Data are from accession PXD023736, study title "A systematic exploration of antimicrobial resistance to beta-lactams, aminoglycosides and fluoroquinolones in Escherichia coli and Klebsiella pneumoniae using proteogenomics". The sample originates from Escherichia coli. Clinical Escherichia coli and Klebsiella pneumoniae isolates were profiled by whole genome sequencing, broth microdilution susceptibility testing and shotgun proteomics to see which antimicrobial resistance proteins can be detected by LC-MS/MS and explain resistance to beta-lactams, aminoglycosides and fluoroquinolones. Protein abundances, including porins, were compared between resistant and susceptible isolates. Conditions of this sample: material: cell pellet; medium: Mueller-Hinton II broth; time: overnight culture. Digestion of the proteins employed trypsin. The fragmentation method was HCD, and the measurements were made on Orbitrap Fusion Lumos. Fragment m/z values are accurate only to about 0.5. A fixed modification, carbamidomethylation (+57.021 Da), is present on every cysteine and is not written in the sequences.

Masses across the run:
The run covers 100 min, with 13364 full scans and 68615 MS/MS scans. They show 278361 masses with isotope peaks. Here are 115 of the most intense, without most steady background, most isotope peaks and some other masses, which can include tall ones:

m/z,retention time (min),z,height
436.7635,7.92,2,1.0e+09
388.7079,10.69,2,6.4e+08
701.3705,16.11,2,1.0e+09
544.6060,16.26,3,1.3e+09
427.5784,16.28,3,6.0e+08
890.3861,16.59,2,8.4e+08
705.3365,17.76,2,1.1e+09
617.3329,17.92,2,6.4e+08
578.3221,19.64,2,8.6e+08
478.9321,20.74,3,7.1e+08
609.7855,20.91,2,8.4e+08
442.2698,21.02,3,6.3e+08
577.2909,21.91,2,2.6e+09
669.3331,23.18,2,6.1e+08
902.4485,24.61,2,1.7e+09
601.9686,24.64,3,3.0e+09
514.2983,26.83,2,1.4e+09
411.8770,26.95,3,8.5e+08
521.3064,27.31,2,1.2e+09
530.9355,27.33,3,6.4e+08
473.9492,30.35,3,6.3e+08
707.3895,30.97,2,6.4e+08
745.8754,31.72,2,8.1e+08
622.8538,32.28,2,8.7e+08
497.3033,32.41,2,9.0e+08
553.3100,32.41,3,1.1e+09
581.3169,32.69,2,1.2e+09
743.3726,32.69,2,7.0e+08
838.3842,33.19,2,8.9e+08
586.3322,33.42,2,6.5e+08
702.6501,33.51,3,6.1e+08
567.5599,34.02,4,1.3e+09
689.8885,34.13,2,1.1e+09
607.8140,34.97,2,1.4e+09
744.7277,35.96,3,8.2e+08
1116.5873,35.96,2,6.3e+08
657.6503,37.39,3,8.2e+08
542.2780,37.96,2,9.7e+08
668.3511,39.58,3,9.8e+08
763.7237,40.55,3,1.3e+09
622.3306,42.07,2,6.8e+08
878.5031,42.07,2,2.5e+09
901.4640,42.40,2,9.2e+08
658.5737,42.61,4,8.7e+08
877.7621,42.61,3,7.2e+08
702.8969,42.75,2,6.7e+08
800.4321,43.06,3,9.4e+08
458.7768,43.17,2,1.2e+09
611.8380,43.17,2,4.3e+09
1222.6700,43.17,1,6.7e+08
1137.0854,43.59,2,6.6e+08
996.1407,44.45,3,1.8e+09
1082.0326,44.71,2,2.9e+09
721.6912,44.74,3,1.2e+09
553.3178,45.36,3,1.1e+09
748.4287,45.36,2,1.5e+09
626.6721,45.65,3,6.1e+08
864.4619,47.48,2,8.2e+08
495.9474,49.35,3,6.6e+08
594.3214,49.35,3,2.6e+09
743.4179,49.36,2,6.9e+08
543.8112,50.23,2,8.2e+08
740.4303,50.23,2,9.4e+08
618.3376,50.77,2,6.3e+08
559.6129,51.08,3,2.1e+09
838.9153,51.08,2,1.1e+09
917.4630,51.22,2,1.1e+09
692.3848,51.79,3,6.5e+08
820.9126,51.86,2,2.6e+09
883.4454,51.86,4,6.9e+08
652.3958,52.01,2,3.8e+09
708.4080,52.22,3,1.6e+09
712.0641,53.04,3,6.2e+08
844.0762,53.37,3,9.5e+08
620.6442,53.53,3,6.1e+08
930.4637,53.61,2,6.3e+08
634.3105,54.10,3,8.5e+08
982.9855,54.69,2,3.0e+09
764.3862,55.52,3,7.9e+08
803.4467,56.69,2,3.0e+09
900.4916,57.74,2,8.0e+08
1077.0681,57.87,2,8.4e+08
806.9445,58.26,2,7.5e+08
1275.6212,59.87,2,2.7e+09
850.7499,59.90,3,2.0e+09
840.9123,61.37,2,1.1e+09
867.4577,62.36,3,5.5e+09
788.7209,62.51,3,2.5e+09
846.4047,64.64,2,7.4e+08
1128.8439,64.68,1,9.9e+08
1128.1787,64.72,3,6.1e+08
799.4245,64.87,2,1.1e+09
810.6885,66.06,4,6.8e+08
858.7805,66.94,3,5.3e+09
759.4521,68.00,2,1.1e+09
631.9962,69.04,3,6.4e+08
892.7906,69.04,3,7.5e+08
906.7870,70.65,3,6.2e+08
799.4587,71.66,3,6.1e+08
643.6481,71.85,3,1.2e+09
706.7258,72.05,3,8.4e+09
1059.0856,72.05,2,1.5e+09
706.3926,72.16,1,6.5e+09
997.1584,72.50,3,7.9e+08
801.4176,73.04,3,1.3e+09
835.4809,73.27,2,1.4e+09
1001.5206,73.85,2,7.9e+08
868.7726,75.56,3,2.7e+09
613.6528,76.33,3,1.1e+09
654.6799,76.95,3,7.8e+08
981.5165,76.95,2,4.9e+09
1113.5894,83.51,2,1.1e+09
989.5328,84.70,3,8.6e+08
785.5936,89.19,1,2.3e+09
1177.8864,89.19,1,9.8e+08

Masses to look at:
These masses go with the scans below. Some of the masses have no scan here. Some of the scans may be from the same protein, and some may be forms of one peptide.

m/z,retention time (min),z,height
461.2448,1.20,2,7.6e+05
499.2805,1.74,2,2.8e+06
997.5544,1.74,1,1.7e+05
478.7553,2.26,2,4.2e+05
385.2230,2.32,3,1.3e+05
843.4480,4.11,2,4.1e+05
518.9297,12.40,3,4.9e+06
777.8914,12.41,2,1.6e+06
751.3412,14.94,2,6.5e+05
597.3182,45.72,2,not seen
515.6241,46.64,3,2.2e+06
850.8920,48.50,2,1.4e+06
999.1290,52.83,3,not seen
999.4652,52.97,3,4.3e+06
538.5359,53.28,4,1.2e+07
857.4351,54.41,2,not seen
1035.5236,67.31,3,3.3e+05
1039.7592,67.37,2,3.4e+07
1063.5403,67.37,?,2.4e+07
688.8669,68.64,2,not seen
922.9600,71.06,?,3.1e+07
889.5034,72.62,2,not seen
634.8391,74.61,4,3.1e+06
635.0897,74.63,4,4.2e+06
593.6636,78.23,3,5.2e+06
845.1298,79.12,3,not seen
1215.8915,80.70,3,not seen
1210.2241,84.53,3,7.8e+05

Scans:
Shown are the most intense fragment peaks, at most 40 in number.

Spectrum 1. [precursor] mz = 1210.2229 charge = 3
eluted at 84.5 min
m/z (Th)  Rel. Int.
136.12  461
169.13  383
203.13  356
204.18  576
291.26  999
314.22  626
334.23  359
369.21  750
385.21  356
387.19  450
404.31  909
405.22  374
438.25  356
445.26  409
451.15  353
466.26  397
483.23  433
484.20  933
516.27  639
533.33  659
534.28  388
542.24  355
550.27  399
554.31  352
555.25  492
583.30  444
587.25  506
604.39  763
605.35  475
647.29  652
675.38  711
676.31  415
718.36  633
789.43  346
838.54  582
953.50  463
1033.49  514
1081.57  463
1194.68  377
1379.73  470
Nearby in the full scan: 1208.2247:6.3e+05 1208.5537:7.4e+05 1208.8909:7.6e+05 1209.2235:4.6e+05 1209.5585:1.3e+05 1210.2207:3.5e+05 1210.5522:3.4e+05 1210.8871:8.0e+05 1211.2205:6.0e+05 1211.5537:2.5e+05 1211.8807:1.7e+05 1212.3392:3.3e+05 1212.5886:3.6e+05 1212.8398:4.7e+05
Plausible peptides:
  AMLEAMMAAPVGDDVYGDDPTVNALQDYAAELSGK: 90%
Ion assignments:
ion	m/z
y2+	204.18
y3+	291.26
y4+	404.31
y5+	533.33
y6+	604.39
y7+	675.38
y8+	838.54
y9+	953.50
y10+	1081.57
y11+	1194.68
y13+	1379.73
b2+	203.13
b4+	445.26
b5+	516.27
b6+	647.29
imm. Y	136.12

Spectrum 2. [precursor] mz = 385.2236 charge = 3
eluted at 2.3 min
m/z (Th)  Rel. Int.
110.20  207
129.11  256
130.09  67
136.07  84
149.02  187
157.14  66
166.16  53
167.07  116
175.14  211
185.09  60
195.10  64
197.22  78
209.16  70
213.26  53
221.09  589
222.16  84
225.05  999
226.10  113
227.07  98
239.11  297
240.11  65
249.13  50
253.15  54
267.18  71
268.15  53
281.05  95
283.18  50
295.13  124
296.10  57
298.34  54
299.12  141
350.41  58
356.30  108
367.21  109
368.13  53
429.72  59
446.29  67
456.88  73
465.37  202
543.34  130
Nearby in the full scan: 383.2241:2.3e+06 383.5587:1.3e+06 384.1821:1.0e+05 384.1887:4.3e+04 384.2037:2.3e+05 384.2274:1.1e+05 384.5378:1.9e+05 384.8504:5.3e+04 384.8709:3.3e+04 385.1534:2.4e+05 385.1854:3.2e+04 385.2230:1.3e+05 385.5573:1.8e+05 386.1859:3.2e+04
Plausible peptides:
  SHALNATKRR: 55%
  none of these: 45%
Ion assignments:
ion	m/z
y1+	175.14
y7++	429.72
y8++	465.37
y9+++	356.30
b2+	225.05
y4-NH3+	543.34
imm. H	110.20

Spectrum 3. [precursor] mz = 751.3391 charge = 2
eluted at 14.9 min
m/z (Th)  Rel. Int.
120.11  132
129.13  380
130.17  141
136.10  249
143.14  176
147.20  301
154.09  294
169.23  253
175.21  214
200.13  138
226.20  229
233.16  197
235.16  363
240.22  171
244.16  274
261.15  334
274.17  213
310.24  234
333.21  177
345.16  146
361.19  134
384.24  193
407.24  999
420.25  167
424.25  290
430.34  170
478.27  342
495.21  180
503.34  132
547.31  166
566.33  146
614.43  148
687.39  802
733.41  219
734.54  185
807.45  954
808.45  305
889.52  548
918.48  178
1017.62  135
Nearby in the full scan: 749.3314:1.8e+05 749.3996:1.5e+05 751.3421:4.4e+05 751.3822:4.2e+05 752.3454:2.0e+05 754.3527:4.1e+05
Plausible peptides:
  SM(ox)QGFQPGSAAYNK: 99%
Ion assignments:
ion	m/z
y1+	147.20
y2+	261.15
y3+	424.25
y4+	495.21
y5+	566.33
y8+	807.45
b2+	235.16
b4+	420.25
y1-H2O+	129.13
y2-NH3+	244.16
y3-NH3+	407.24
y4-NH3+	478.27
b3-H2O+	345.16
y9-NH3+ or b9-H2O+	918.48
imm. F	120.11
imm. Y	136.10
y8+ 13C	808.45

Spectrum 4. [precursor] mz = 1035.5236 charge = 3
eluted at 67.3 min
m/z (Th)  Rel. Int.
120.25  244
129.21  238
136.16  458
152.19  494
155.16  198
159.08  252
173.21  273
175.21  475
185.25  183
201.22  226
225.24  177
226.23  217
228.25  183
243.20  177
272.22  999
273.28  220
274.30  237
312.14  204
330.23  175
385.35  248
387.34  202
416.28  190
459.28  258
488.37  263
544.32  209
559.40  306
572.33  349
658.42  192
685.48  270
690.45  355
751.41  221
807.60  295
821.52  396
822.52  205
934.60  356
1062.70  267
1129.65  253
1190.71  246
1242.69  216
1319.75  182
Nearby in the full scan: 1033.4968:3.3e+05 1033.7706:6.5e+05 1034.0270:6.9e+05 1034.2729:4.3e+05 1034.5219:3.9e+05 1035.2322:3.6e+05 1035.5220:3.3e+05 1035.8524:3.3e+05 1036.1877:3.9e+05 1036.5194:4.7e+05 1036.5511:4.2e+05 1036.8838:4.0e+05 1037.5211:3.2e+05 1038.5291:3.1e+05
Plausible peptides:
  HSAYILQNSDLPGFNQEQQLMMATLVR: 90%
Ion assignments:
ion	m/z
y1+	175.21
y2+	274.30
y3+	387.34
y4+	488.37
y5+	559.40
y6+	690.45
y7+	821.52
y8+	934.60
y9+	1062.70
y10+	1190.71
y11+	1319.75
b2+	225.24
b4+	459.28
b5+	572.33
b6+	685.48
b10+	1129.65
b11+	1242.69
a5+	544.32
imm. F	120.25
imm. Y	136.16
y7+ 13C	822.52

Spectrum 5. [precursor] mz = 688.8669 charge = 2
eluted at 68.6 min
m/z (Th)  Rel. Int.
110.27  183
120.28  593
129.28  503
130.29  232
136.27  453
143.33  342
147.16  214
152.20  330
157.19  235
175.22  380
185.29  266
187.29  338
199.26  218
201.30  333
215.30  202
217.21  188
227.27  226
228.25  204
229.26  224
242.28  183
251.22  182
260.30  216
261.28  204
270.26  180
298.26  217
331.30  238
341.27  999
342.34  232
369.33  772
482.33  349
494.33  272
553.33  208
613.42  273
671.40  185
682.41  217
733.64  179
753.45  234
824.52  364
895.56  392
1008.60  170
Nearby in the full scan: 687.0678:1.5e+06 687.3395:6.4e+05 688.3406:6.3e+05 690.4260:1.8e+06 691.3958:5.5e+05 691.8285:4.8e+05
Plausible peptides:
  (pyro)-QSGILAAAGMYALK: 99%
Ion assignments:
ion	m/z
y1+	147.16
y2+	260.30
y3+	331.30
y4+	494.33
y6+	682.41
y7+	753.45
y8+	824.52
y9+	895.56
y10+	1008.60
b2+	199.26
b4+	369.33
b5+	482.33
b6+	553.33
y2-H2O+	242.28
a4+	341.27
imm. Y	136.27

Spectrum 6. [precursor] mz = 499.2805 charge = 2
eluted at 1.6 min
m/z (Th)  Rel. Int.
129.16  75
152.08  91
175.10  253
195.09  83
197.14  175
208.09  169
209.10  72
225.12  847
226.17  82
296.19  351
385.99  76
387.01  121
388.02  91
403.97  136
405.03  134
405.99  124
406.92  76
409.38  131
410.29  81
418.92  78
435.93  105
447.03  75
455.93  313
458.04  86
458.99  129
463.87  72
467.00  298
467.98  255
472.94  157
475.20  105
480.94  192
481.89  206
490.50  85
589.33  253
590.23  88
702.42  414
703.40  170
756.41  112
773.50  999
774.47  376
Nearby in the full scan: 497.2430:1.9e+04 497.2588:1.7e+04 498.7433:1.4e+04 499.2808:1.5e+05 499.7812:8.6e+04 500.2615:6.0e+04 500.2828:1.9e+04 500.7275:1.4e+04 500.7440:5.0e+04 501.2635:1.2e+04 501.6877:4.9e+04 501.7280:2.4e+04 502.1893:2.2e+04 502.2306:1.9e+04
Plausible peptides:
  SHALNATKR: 99%
Ion assignments:
ion	m/z
y1+	175.10
y4+	475.20
y5+	589.33
y6+	702.42
y7+	773.50
y8++	455.93
b2+	225.12
b3+	296.19
y7-NH3+	756.41
a2+	197.14
p-H2O++	490.50
y5+ 13C	590.23
y6+ 13C	703.40
y7+ 13C	774.47

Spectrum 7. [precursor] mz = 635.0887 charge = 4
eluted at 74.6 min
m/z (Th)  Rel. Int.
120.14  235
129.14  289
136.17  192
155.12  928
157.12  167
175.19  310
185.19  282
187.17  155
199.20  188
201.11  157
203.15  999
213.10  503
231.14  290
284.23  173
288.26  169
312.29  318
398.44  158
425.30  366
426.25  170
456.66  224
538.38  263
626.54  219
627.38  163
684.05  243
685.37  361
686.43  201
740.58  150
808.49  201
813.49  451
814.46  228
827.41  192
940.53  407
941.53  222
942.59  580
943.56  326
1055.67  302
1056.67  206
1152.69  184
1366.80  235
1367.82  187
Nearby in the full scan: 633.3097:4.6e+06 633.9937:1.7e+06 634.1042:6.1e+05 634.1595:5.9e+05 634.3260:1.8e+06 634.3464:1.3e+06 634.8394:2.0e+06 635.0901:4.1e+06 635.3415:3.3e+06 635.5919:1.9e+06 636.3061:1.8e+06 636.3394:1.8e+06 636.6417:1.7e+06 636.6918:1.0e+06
Plausible peptides:
  VMAEN(deam)GRLNALPDVLEQFIHLR selected as M+1: 65%
  VMAENGRLN(deam)ALPDVLEQFIHLR selected as M+1: 15%
  VMAENGRLNALPDVLEQFIHLR selected as M+2: 5%
Ion assignments for the first candidate:
ion	m/z
y1+	175.19
y2+	288.26
y3+	425.30
y4+	538.38
y5+	685.37
y6+	813.49
y7+	942.59
y8+	1055.67
y11+	1366.80
y11++	684.05
y11+++	456.66
y12++	740.58
b2+	231.14
y1-H2O+	157.12
b3-H2O+	284.23
b11-H2O+	1152.69
a2+	203.15
b2-H2O+ or y3++	213.10
imm. F	120.14
y5+ 13C	686.43
y6+ 13C	814.46
y7+ 13C	943.56
y11+ 13C	1367.82

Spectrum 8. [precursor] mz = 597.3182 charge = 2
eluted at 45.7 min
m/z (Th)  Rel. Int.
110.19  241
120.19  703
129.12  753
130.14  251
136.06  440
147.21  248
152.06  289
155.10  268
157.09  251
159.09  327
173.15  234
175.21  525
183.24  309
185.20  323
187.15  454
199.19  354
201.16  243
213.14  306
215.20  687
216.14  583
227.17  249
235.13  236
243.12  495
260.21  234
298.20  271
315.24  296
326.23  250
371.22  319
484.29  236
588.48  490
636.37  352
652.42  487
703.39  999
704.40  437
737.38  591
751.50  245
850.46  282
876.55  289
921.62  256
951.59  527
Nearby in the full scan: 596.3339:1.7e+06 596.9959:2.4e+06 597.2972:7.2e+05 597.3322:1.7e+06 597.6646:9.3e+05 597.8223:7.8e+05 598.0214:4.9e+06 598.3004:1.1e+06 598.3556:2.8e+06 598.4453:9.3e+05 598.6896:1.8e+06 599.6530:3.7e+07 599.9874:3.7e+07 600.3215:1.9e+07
Plausible peptides:
  LETLTWQFR: 99%
Ion assignments:
ion	m/z
y1+	175.21
y4+	636.37
y5+	737.38
y6+	850.46
y7+	951.59
b2+	243.12
y1-H2O+	157.09
b3-H2O+	326.23
a2+	215.20
p-H2O++	588.48
imm. F	120.19
imm. W	159.09

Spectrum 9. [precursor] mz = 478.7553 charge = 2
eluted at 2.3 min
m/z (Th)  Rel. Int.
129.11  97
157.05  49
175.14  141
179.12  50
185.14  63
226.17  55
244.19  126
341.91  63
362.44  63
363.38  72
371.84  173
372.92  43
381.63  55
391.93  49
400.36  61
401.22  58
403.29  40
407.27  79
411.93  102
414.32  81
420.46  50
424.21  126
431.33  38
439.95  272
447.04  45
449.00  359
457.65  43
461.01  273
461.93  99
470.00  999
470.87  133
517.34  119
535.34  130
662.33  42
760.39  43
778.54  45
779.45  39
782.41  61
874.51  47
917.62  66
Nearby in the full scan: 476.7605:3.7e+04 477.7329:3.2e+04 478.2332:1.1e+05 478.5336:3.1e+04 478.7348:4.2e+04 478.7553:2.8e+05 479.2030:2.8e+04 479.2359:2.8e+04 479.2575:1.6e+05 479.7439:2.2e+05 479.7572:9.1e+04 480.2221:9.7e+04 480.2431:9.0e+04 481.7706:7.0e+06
Plausible peptides:
  DKKDPEPK: 90%
Ion assignments:
ion	m/z
b3+	371.84
y1-H2O+	129.11
a7+	782.41
y2+ or b2+	244.19

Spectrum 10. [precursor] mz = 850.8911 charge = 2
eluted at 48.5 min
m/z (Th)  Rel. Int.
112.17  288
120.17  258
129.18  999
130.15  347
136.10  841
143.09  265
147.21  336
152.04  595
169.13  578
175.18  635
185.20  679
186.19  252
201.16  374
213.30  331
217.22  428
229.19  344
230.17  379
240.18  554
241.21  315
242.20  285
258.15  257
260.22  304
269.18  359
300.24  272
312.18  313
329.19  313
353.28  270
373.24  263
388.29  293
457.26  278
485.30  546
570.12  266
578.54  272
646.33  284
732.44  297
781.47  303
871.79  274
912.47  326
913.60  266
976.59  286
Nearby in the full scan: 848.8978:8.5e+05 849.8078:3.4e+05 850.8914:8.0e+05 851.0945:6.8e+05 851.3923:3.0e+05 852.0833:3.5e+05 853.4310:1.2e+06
Plausible peptides:
  VLDTTMQMYEQWR: 90%
Ion assignments:
ion	m/z
y1+	175.18
y5+	781.47
y6+	912.47
b2+	213.30
a2+	185.20
a3+	300.24
imm. Y	136.10

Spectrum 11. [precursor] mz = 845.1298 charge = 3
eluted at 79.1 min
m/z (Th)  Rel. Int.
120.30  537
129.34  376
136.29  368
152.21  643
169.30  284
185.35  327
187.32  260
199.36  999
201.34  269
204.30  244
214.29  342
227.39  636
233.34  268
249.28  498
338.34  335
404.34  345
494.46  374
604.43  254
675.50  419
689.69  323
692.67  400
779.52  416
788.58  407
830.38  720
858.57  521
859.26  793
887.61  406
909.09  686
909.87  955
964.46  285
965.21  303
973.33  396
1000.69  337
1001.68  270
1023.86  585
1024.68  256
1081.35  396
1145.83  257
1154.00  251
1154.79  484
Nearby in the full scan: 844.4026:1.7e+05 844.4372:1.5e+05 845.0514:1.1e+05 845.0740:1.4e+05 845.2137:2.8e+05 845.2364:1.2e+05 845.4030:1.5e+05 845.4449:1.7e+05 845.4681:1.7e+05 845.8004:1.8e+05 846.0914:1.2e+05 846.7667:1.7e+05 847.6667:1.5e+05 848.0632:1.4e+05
Plausible peptides:
  LIFNTQTGPAIVASLIDLGDRYR: 99%
Ion assignments:
ion	m/z
y2+	338.34
y3+	494.46
y6+	779.52
y10++	604.43
y12++	689.69
y15++	830.38
y16++	858.57
y17++	909.09
y18++	973.33
y19++	1023.86
y21++	1154.00
b2+	227.39
a2+	199.36
y18-H2O++ or y18-NH3++	964.46
imm. F	120.30
imm. Y	136.29

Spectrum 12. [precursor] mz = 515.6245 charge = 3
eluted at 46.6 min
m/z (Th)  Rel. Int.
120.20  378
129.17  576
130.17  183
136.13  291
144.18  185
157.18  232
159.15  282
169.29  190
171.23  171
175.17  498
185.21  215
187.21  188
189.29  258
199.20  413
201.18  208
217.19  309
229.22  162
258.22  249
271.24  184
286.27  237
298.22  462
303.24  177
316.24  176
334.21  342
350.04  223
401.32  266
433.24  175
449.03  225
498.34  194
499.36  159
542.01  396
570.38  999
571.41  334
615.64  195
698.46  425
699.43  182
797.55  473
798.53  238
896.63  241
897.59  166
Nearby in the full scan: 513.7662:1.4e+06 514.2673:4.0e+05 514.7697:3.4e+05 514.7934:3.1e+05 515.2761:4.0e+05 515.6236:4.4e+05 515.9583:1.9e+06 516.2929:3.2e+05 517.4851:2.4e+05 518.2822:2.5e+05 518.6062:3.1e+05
Plausible peptides:
  DTVFWVVKPQIGR: 99%
Ion assignments:
ion	m/z
y1+	175.17
y5+	570.38
y6+	698.46
y6++	350.04
y7+	797.55
y8+	896.63
y8++	449.03
y9++	542.01
y10++	615.64
b2+	217.19
b3+	316.24
y1-H2O+	157.18
b2-H2O+	199.20
b3-H2O+	298.22
imm. F	120.20
imm. W	159.15
y5+ 13C	571.41
y6+ 13C	699.43
y7+ 13C	798.53
y8+ 13C	897.59

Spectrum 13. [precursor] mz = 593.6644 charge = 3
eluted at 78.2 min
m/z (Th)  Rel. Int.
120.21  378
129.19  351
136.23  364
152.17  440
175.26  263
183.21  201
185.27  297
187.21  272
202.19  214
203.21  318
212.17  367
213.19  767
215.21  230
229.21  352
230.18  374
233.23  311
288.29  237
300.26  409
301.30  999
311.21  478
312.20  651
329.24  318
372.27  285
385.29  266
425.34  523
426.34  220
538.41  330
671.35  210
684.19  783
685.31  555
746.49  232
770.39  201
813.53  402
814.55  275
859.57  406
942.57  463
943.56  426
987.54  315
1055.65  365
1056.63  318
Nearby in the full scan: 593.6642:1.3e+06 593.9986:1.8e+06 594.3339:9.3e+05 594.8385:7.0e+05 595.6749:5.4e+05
Plausible peptides:
  LN(deam)ALPDVLEQFIHLR: 25%
  none of these: 75%
Ion assignments:
ion	m/z
y1+	175.26
y2+	288.29
y3+	425.34
y3++	213.19
y4+	538.41
y6+	813.53
y7+	942.57
y8+	1055.65
y11++	684.19
b2+	229.21
b3+	300.26
b13++	746.49
b2-NH3+	212.17
a4+	385.29
imm. F	120.21

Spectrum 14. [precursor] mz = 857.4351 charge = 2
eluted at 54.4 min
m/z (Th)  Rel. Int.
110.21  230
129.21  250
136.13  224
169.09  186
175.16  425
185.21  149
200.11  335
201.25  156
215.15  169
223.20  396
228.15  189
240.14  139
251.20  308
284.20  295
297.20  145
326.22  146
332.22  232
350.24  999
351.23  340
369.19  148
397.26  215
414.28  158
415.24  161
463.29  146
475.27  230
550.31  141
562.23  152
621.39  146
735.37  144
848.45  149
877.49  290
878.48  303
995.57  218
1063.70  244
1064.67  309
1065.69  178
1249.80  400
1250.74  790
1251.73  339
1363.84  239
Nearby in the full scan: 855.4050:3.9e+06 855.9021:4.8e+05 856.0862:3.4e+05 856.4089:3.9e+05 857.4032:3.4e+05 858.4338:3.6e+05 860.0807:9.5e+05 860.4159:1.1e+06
Plausible peptides:
  NISYQLFINAPYDR: 99%
Ion assignments:
ion	m/z
y1+	175.16
y4+	550.31
y5+	621.39
y6+	735.37
y8+	995.57
b2+	228.15
b3-H2O+	297.20
a2+	200.11
imm. Y	136.13

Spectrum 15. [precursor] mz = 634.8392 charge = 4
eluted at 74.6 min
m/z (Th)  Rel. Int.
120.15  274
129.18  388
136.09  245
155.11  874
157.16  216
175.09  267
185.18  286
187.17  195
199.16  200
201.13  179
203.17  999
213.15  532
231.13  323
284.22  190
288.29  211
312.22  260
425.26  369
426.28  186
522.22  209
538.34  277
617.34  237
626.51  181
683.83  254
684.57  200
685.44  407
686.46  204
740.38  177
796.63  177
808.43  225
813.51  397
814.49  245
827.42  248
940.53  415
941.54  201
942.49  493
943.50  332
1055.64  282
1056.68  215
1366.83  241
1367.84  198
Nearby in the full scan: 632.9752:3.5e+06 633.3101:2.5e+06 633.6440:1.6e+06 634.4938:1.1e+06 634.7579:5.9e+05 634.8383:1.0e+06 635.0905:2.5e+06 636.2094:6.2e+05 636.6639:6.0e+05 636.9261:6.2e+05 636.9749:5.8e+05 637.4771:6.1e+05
Plausible peptides:
  VMAEN(deam)GRLNALPDVLEQFIHLR: 60%
  VMAENGRLN(deam)ALPDVLEQFIHLR: 15%
  VMAENGRLNALPDVLEQFIHLR selected as M+1: 5%
  VMAENGR(cit)LNALPDVLEQFIHLR: 5%
Ion assignments for the first candidate:
ion	m/z
y1+	175.09
y2+	288.29
y3+	425.26
y4+	538.34
y5+	685.44
y6+	813.51
y7+	942.49
y8+	1055.64
y11+	1366.83
y11++	683.83
y12++	740.38
b2+	231.13
y1-H2O+	157.16
b3-H2O+	284.22
a2+	203.17
b2-H2O+ or y3++	213.15
imm. F	120.15
y5+ 13C	686.46
y6+ 13C	814.49
y7+ 13C	943.50
y11+ 13C	1367.84

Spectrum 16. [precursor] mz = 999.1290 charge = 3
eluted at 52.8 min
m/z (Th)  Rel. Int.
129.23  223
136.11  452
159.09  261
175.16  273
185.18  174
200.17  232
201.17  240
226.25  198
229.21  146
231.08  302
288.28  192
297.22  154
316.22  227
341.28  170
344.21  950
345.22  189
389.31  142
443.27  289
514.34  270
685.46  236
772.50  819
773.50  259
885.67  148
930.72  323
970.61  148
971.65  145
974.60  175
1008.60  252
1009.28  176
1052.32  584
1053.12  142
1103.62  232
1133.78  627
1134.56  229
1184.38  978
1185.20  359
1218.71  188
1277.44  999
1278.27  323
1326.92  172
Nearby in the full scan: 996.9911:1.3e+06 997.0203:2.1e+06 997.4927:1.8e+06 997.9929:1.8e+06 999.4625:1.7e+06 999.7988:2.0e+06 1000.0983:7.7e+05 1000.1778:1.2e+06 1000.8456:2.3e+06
Plausible peptides:
  DDIVWTYSGVRPLCDDESDSPQAITR: 99%
Ion assignments:
ion	m/z
y1+	175.16
y3+	389.31
y6+	685.46
y7+	772.50
y9+	974.60
y10+	1103.62
y11+	1218.71
y16++	930.72
y18++	1008.60
y19++	1052.32
y20++	1133.78
y21++	1184.38
y22++	1277.44
y23++	1326.92
b2+	231.08
b3+	344.21
b4+	443.27
a3+	316.22
imm. Y	136.11
imm. W	159.09
y7+ 13C	773.50

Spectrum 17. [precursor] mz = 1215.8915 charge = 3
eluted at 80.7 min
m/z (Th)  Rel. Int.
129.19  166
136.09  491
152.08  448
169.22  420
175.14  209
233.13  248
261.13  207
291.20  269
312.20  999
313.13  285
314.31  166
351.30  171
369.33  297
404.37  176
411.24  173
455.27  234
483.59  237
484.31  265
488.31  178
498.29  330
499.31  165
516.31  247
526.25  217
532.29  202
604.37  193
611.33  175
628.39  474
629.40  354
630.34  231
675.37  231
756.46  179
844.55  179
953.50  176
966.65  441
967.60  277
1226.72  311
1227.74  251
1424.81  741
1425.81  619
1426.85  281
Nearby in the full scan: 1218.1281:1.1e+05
Plausible peptides:
  AMLEAMM(ox)AAPVGDDVYGDDPTVNALQDYAAELSGK selected as M+1: 45%
  AMLEAM(ox)MAAPVGDDVYGDDPTVNALQDYAAELSGK selected as M+1: 10%
  none of these: 45%
Ion assignments for the first candidate:
ion	m/z
y3+	291.20
y4+	404.37
y6+	604.37
y7+	675.37
y9+	953.50
b5+	516.31
y1-H2O+	129.19
b5-H2O+	498.29
a2+	175.14
a5+	488.31
imm. Y	136.09

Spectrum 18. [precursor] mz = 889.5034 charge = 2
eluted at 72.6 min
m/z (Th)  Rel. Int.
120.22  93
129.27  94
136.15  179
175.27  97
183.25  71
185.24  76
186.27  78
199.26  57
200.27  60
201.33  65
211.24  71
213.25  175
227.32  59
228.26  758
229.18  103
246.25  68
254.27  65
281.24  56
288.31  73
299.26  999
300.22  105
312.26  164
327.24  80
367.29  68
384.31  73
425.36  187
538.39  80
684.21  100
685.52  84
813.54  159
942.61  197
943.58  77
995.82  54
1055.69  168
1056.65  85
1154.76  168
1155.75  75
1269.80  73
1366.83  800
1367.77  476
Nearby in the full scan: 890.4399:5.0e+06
Plausible peptides:
  LNALPDVLEQFIHLR: 99%
Ion assignments:
ion	m/z
y1+	175.27
y2+	288.31
y3+	425.36
y4+	538.39
y5+	685.52
y6+	813.54
y7+	942.61
y8+	1055.69
y9+	1154.76
y10+	1269.80
y11+	1366.83
y11++	684.21
b2+	228.26
b3+	299.26
b2-NH3+	211.24
b3-H2O+	281.24
a2+	200.27
a4+	384.31
imm. F	120.22
y7+ 13C	943.58
y8+ 13C	1056.65
y9+ 13C	1155.75
y11+ 13C	1367.77

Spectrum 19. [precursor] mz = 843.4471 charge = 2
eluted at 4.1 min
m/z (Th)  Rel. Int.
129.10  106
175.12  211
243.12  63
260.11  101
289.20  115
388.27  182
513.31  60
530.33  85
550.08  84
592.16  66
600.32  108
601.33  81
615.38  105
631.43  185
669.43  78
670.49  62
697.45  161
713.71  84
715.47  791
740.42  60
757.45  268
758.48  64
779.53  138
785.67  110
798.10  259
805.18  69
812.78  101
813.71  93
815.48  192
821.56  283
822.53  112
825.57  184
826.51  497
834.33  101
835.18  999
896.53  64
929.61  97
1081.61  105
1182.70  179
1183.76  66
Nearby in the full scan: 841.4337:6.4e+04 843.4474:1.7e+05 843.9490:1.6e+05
Plausible peptides:
  VCQVTGKRPVTGNNR: 99%
Ion assignments:
ion	m/z
y1+	175.12
y2+	289.20
y7+	757.45
y10++	550.08
y11++	600.32
b2+	260.11
b3+	388.27
b8+	929.61
y7-NH3+	740.42
y8-NH3+	896.53
y10-NH3+	1081.61
y11-NH3+	1182.70
b2-NH3+	243.12
p-H2O++	834.33
y7+ 13C	758.48
y11-NH3+ 13C	1183.76

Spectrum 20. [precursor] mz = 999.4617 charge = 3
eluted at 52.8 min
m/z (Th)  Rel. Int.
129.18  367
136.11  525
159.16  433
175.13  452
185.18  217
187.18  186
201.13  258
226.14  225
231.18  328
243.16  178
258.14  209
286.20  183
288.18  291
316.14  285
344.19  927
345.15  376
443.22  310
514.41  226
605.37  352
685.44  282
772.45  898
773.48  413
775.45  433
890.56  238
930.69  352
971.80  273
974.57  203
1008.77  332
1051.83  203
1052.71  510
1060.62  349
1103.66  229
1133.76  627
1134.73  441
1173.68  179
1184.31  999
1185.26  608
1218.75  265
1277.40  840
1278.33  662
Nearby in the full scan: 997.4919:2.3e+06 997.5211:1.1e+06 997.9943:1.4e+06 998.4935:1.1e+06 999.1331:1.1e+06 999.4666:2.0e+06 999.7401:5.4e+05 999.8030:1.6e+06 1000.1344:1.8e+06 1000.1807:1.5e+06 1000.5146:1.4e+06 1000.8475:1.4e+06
Plausible peptides:
  DDIVWTYSGVRPLCDDESDSPQAITR selected as M+1: 85%
  none of these: 15%
Ion assignments:
ion	m/z
y1+	175.13
y6+	685.44
y7+	772.45
y9+	974.57
y11+	1218.75
y16++	930.69
y18++	1008.77
y19++	1051.83
y20++	1133.76
y21++	1184.31
y22++	1277.40
b2+	231.18
b3+	344.19
b4+	443.22
y2-H2O+	258.14
a3+	316.14
y10+ or b19-H2O++	1103.66
imm. Y	136.11
imm. W	159.16
y7+ 13C	773.48

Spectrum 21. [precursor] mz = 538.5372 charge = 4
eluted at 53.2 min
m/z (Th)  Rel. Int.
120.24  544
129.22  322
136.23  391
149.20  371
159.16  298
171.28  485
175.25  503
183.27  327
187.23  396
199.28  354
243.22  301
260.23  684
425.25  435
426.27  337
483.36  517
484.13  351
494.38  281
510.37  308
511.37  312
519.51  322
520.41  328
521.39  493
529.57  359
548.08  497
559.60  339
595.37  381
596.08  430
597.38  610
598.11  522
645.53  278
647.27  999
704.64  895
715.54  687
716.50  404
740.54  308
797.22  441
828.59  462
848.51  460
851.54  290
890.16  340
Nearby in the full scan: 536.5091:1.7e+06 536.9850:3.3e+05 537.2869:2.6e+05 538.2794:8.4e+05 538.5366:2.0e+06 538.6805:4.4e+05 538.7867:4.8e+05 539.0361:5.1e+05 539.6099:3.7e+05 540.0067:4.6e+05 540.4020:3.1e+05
Plausible peptides:
  MQLGENADVVEHLGELLKR: 99%
Ion assignments:
ion	m/z
y1+	175.25
y6+	715.54
y7+	828.59
y9++	548.08
y10++	597.38
y11++	647.27
y12++	704.64
y14++	797.22
y16++	890.16
b2+	260.23
a6+	645.53
y4+ or b10++	529.57
y6+ 13C	716.50

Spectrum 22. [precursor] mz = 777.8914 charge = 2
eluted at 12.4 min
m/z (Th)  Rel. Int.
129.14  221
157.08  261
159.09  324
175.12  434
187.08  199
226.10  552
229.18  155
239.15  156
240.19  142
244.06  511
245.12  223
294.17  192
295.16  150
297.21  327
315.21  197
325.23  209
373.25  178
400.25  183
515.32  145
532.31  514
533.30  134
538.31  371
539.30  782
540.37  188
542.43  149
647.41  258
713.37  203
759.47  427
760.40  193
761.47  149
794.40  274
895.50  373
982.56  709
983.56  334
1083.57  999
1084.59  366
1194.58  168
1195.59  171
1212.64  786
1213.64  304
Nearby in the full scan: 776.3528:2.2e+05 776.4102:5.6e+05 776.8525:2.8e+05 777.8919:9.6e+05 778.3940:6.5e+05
Plausible peptides:
  VGSVETSTFDTQKR: 99%
Ion assignments:
ion	m/z
y1+	175.12
y4+	532.31
y5+	647.41
y6+	794.40
y7+	895.50
y8+	982.56
y9+	1083.57
y9++	542.43
y10+	1212.64
b2+	157.08
b3+	244.06
y4-NH3+	515.32
y10-H2O+	1194.58
y10-NH3+	1195.59
b3-H2O+	226.10
b4-H2O+	325.23
a2+	129.14
a4+	315.21
y4+ 13C	533.30
y8+ 13C	983.56
y9+ 13C	1084.59
y10+ 13C	1213.64

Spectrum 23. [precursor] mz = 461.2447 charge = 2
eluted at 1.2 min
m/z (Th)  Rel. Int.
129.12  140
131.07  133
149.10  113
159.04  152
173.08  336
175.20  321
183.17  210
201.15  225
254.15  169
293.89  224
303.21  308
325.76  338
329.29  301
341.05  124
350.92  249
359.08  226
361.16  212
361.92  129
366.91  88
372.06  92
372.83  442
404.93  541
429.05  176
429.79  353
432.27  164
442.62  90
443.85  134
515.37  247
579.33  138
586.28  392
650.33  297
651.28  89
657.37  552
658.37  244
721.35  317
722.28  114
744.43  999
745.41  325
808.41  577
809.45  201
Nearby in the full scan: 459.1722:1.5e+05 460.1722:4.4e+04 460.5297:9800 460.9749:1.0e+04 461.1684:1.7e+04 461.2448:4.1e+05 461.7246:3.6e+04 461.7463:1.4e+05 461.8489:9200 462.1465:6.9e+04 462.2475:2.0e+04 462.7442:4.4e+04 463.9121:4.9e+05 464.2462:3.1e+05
Plausible peptides:
  ISAAM(ox)EKR: 99%
Ion assignments:
ion	m/z
y1+	175.20
y2+	303.21
y3+	432.27
y4+	579.33
y5+	650.33
y5++	325.76
y6+	721.35
y6++	361.16
y7+	808.41
y7++	404.93
b2+	201.15
b2-H2O+	183.17
b3-H2O+	254.15
a2+	173.08
y5+ 13C	651.28
y6+ 13C	722.28
y7+ 13C	809.45

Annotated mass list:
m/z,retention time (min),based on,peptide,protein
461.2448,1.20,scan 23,ISAAM(ox)EKR,atpH
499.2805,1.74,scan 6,SHALNATKR,rpmB
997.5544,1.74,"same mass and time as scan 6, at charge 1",SHALNATKR,rpmB
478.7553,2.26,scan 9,DKKDPEPK,pqiB
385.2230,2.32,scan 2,SHALNATKRR (uncertain),"rpmB, if the peptide is right"
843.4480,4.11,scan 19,VCQVTGKRPVTGNNR,rpmB
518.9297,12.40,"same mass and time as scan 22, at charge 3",VGSVETSTFDTQKR,pqiB
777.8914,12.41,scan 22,VGSVETSTFDTQKR,pqiB
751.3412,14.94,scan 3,SM(ox)QGFQPGSAAYNK,pqiB
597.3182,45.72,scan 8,LETLTWQFR,ppx
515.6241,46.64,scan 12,DTVFWVVKPQIGR,pqiB
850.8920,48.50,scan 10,VLDTTMQMYEQWR,ppx
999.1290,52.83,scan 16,DDIVWTYSGVRPLCDDESDSPQAITR,glpD
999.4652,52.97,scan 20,DDIVWTYSGVRPLCDDESDSPQAITR selected as M+1,glpD
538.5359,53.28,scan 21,MQLGENADVVEHLGELLKR,pqiB
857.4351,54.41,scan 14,NISYQLFINAPYDR,pqiB
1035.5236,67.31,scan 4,HSAYILQNSDLPGFNQEQQLMMATLVR,ppx
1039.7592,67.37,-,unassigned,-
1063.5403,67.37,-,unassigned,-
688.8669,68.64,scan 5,(pyro)-QSGILAAAGMYALK,ltaE
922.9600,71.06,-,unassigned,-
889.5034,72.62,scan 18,LNALPDVLEQFIHLR,atpH
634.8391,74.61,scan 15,VMAEN(deam)GRLNALPDVLEQFIHLR (modification uncertain),atpH
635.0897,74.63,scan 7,VMAEN(deam)GRLNALPDVLEQFIHLR selected as M+1 (uncertain),atpH
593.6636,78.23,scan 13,LN(deam)ALPDVLEQFIHLR (only a guess),"atpH, if the peptide is right"
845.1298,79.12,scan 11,LIFNTQTGPAIVASLIDLGDRYR,araA
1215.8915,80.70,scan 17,AMLEAMM(ox)AAPVGDDVYGDDPTVNALQDYAAELSGK selected as M+1 (only a guess),"ltaE, if the peptide is right"
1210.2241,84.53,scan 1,AMLEAMMAAPVGDDVYGDDPTVNALQDYAAELSGK,ltaE

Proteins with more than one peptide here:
- Scans 1 and 5: 2 peptides of Low specificity L-threonine aldolase (ltaE, P58319). These scans cover residues 15-49 and 230-243 of its 333 residues. Scan 17 may belong here too.
- Scans 3, 9, 12, 14, 21 and 22: 6 peptides of Intermembrane transport protein PqiB (pqiB, P43671). These scans cover residues 101-113, 183-210, 348-366, 487-500 and 535-542 of its 546 residues.
- Scans 4, 8 and 10: 3 peptides of Exopolyphosphatase (ppx, P0AFL8). These scans cover residues 198-206, 336-348 and 384-410 of its 513 residues.
- Scans 6 and 19: 2 peptides of Large ribosomal subunit protein bL28 (rpmB, P0A7M4). These scans cover residues 4-27 of its 78 residues. Scan 2 may belong here too.
- Scans 7, 15, 18 and 23: 3 peptides of ATP synthase subunit delta (atpH, P0ABA5). These scans cover residues 79-100 and 125-132 of its 177 residues. Scan 13 may belong here too.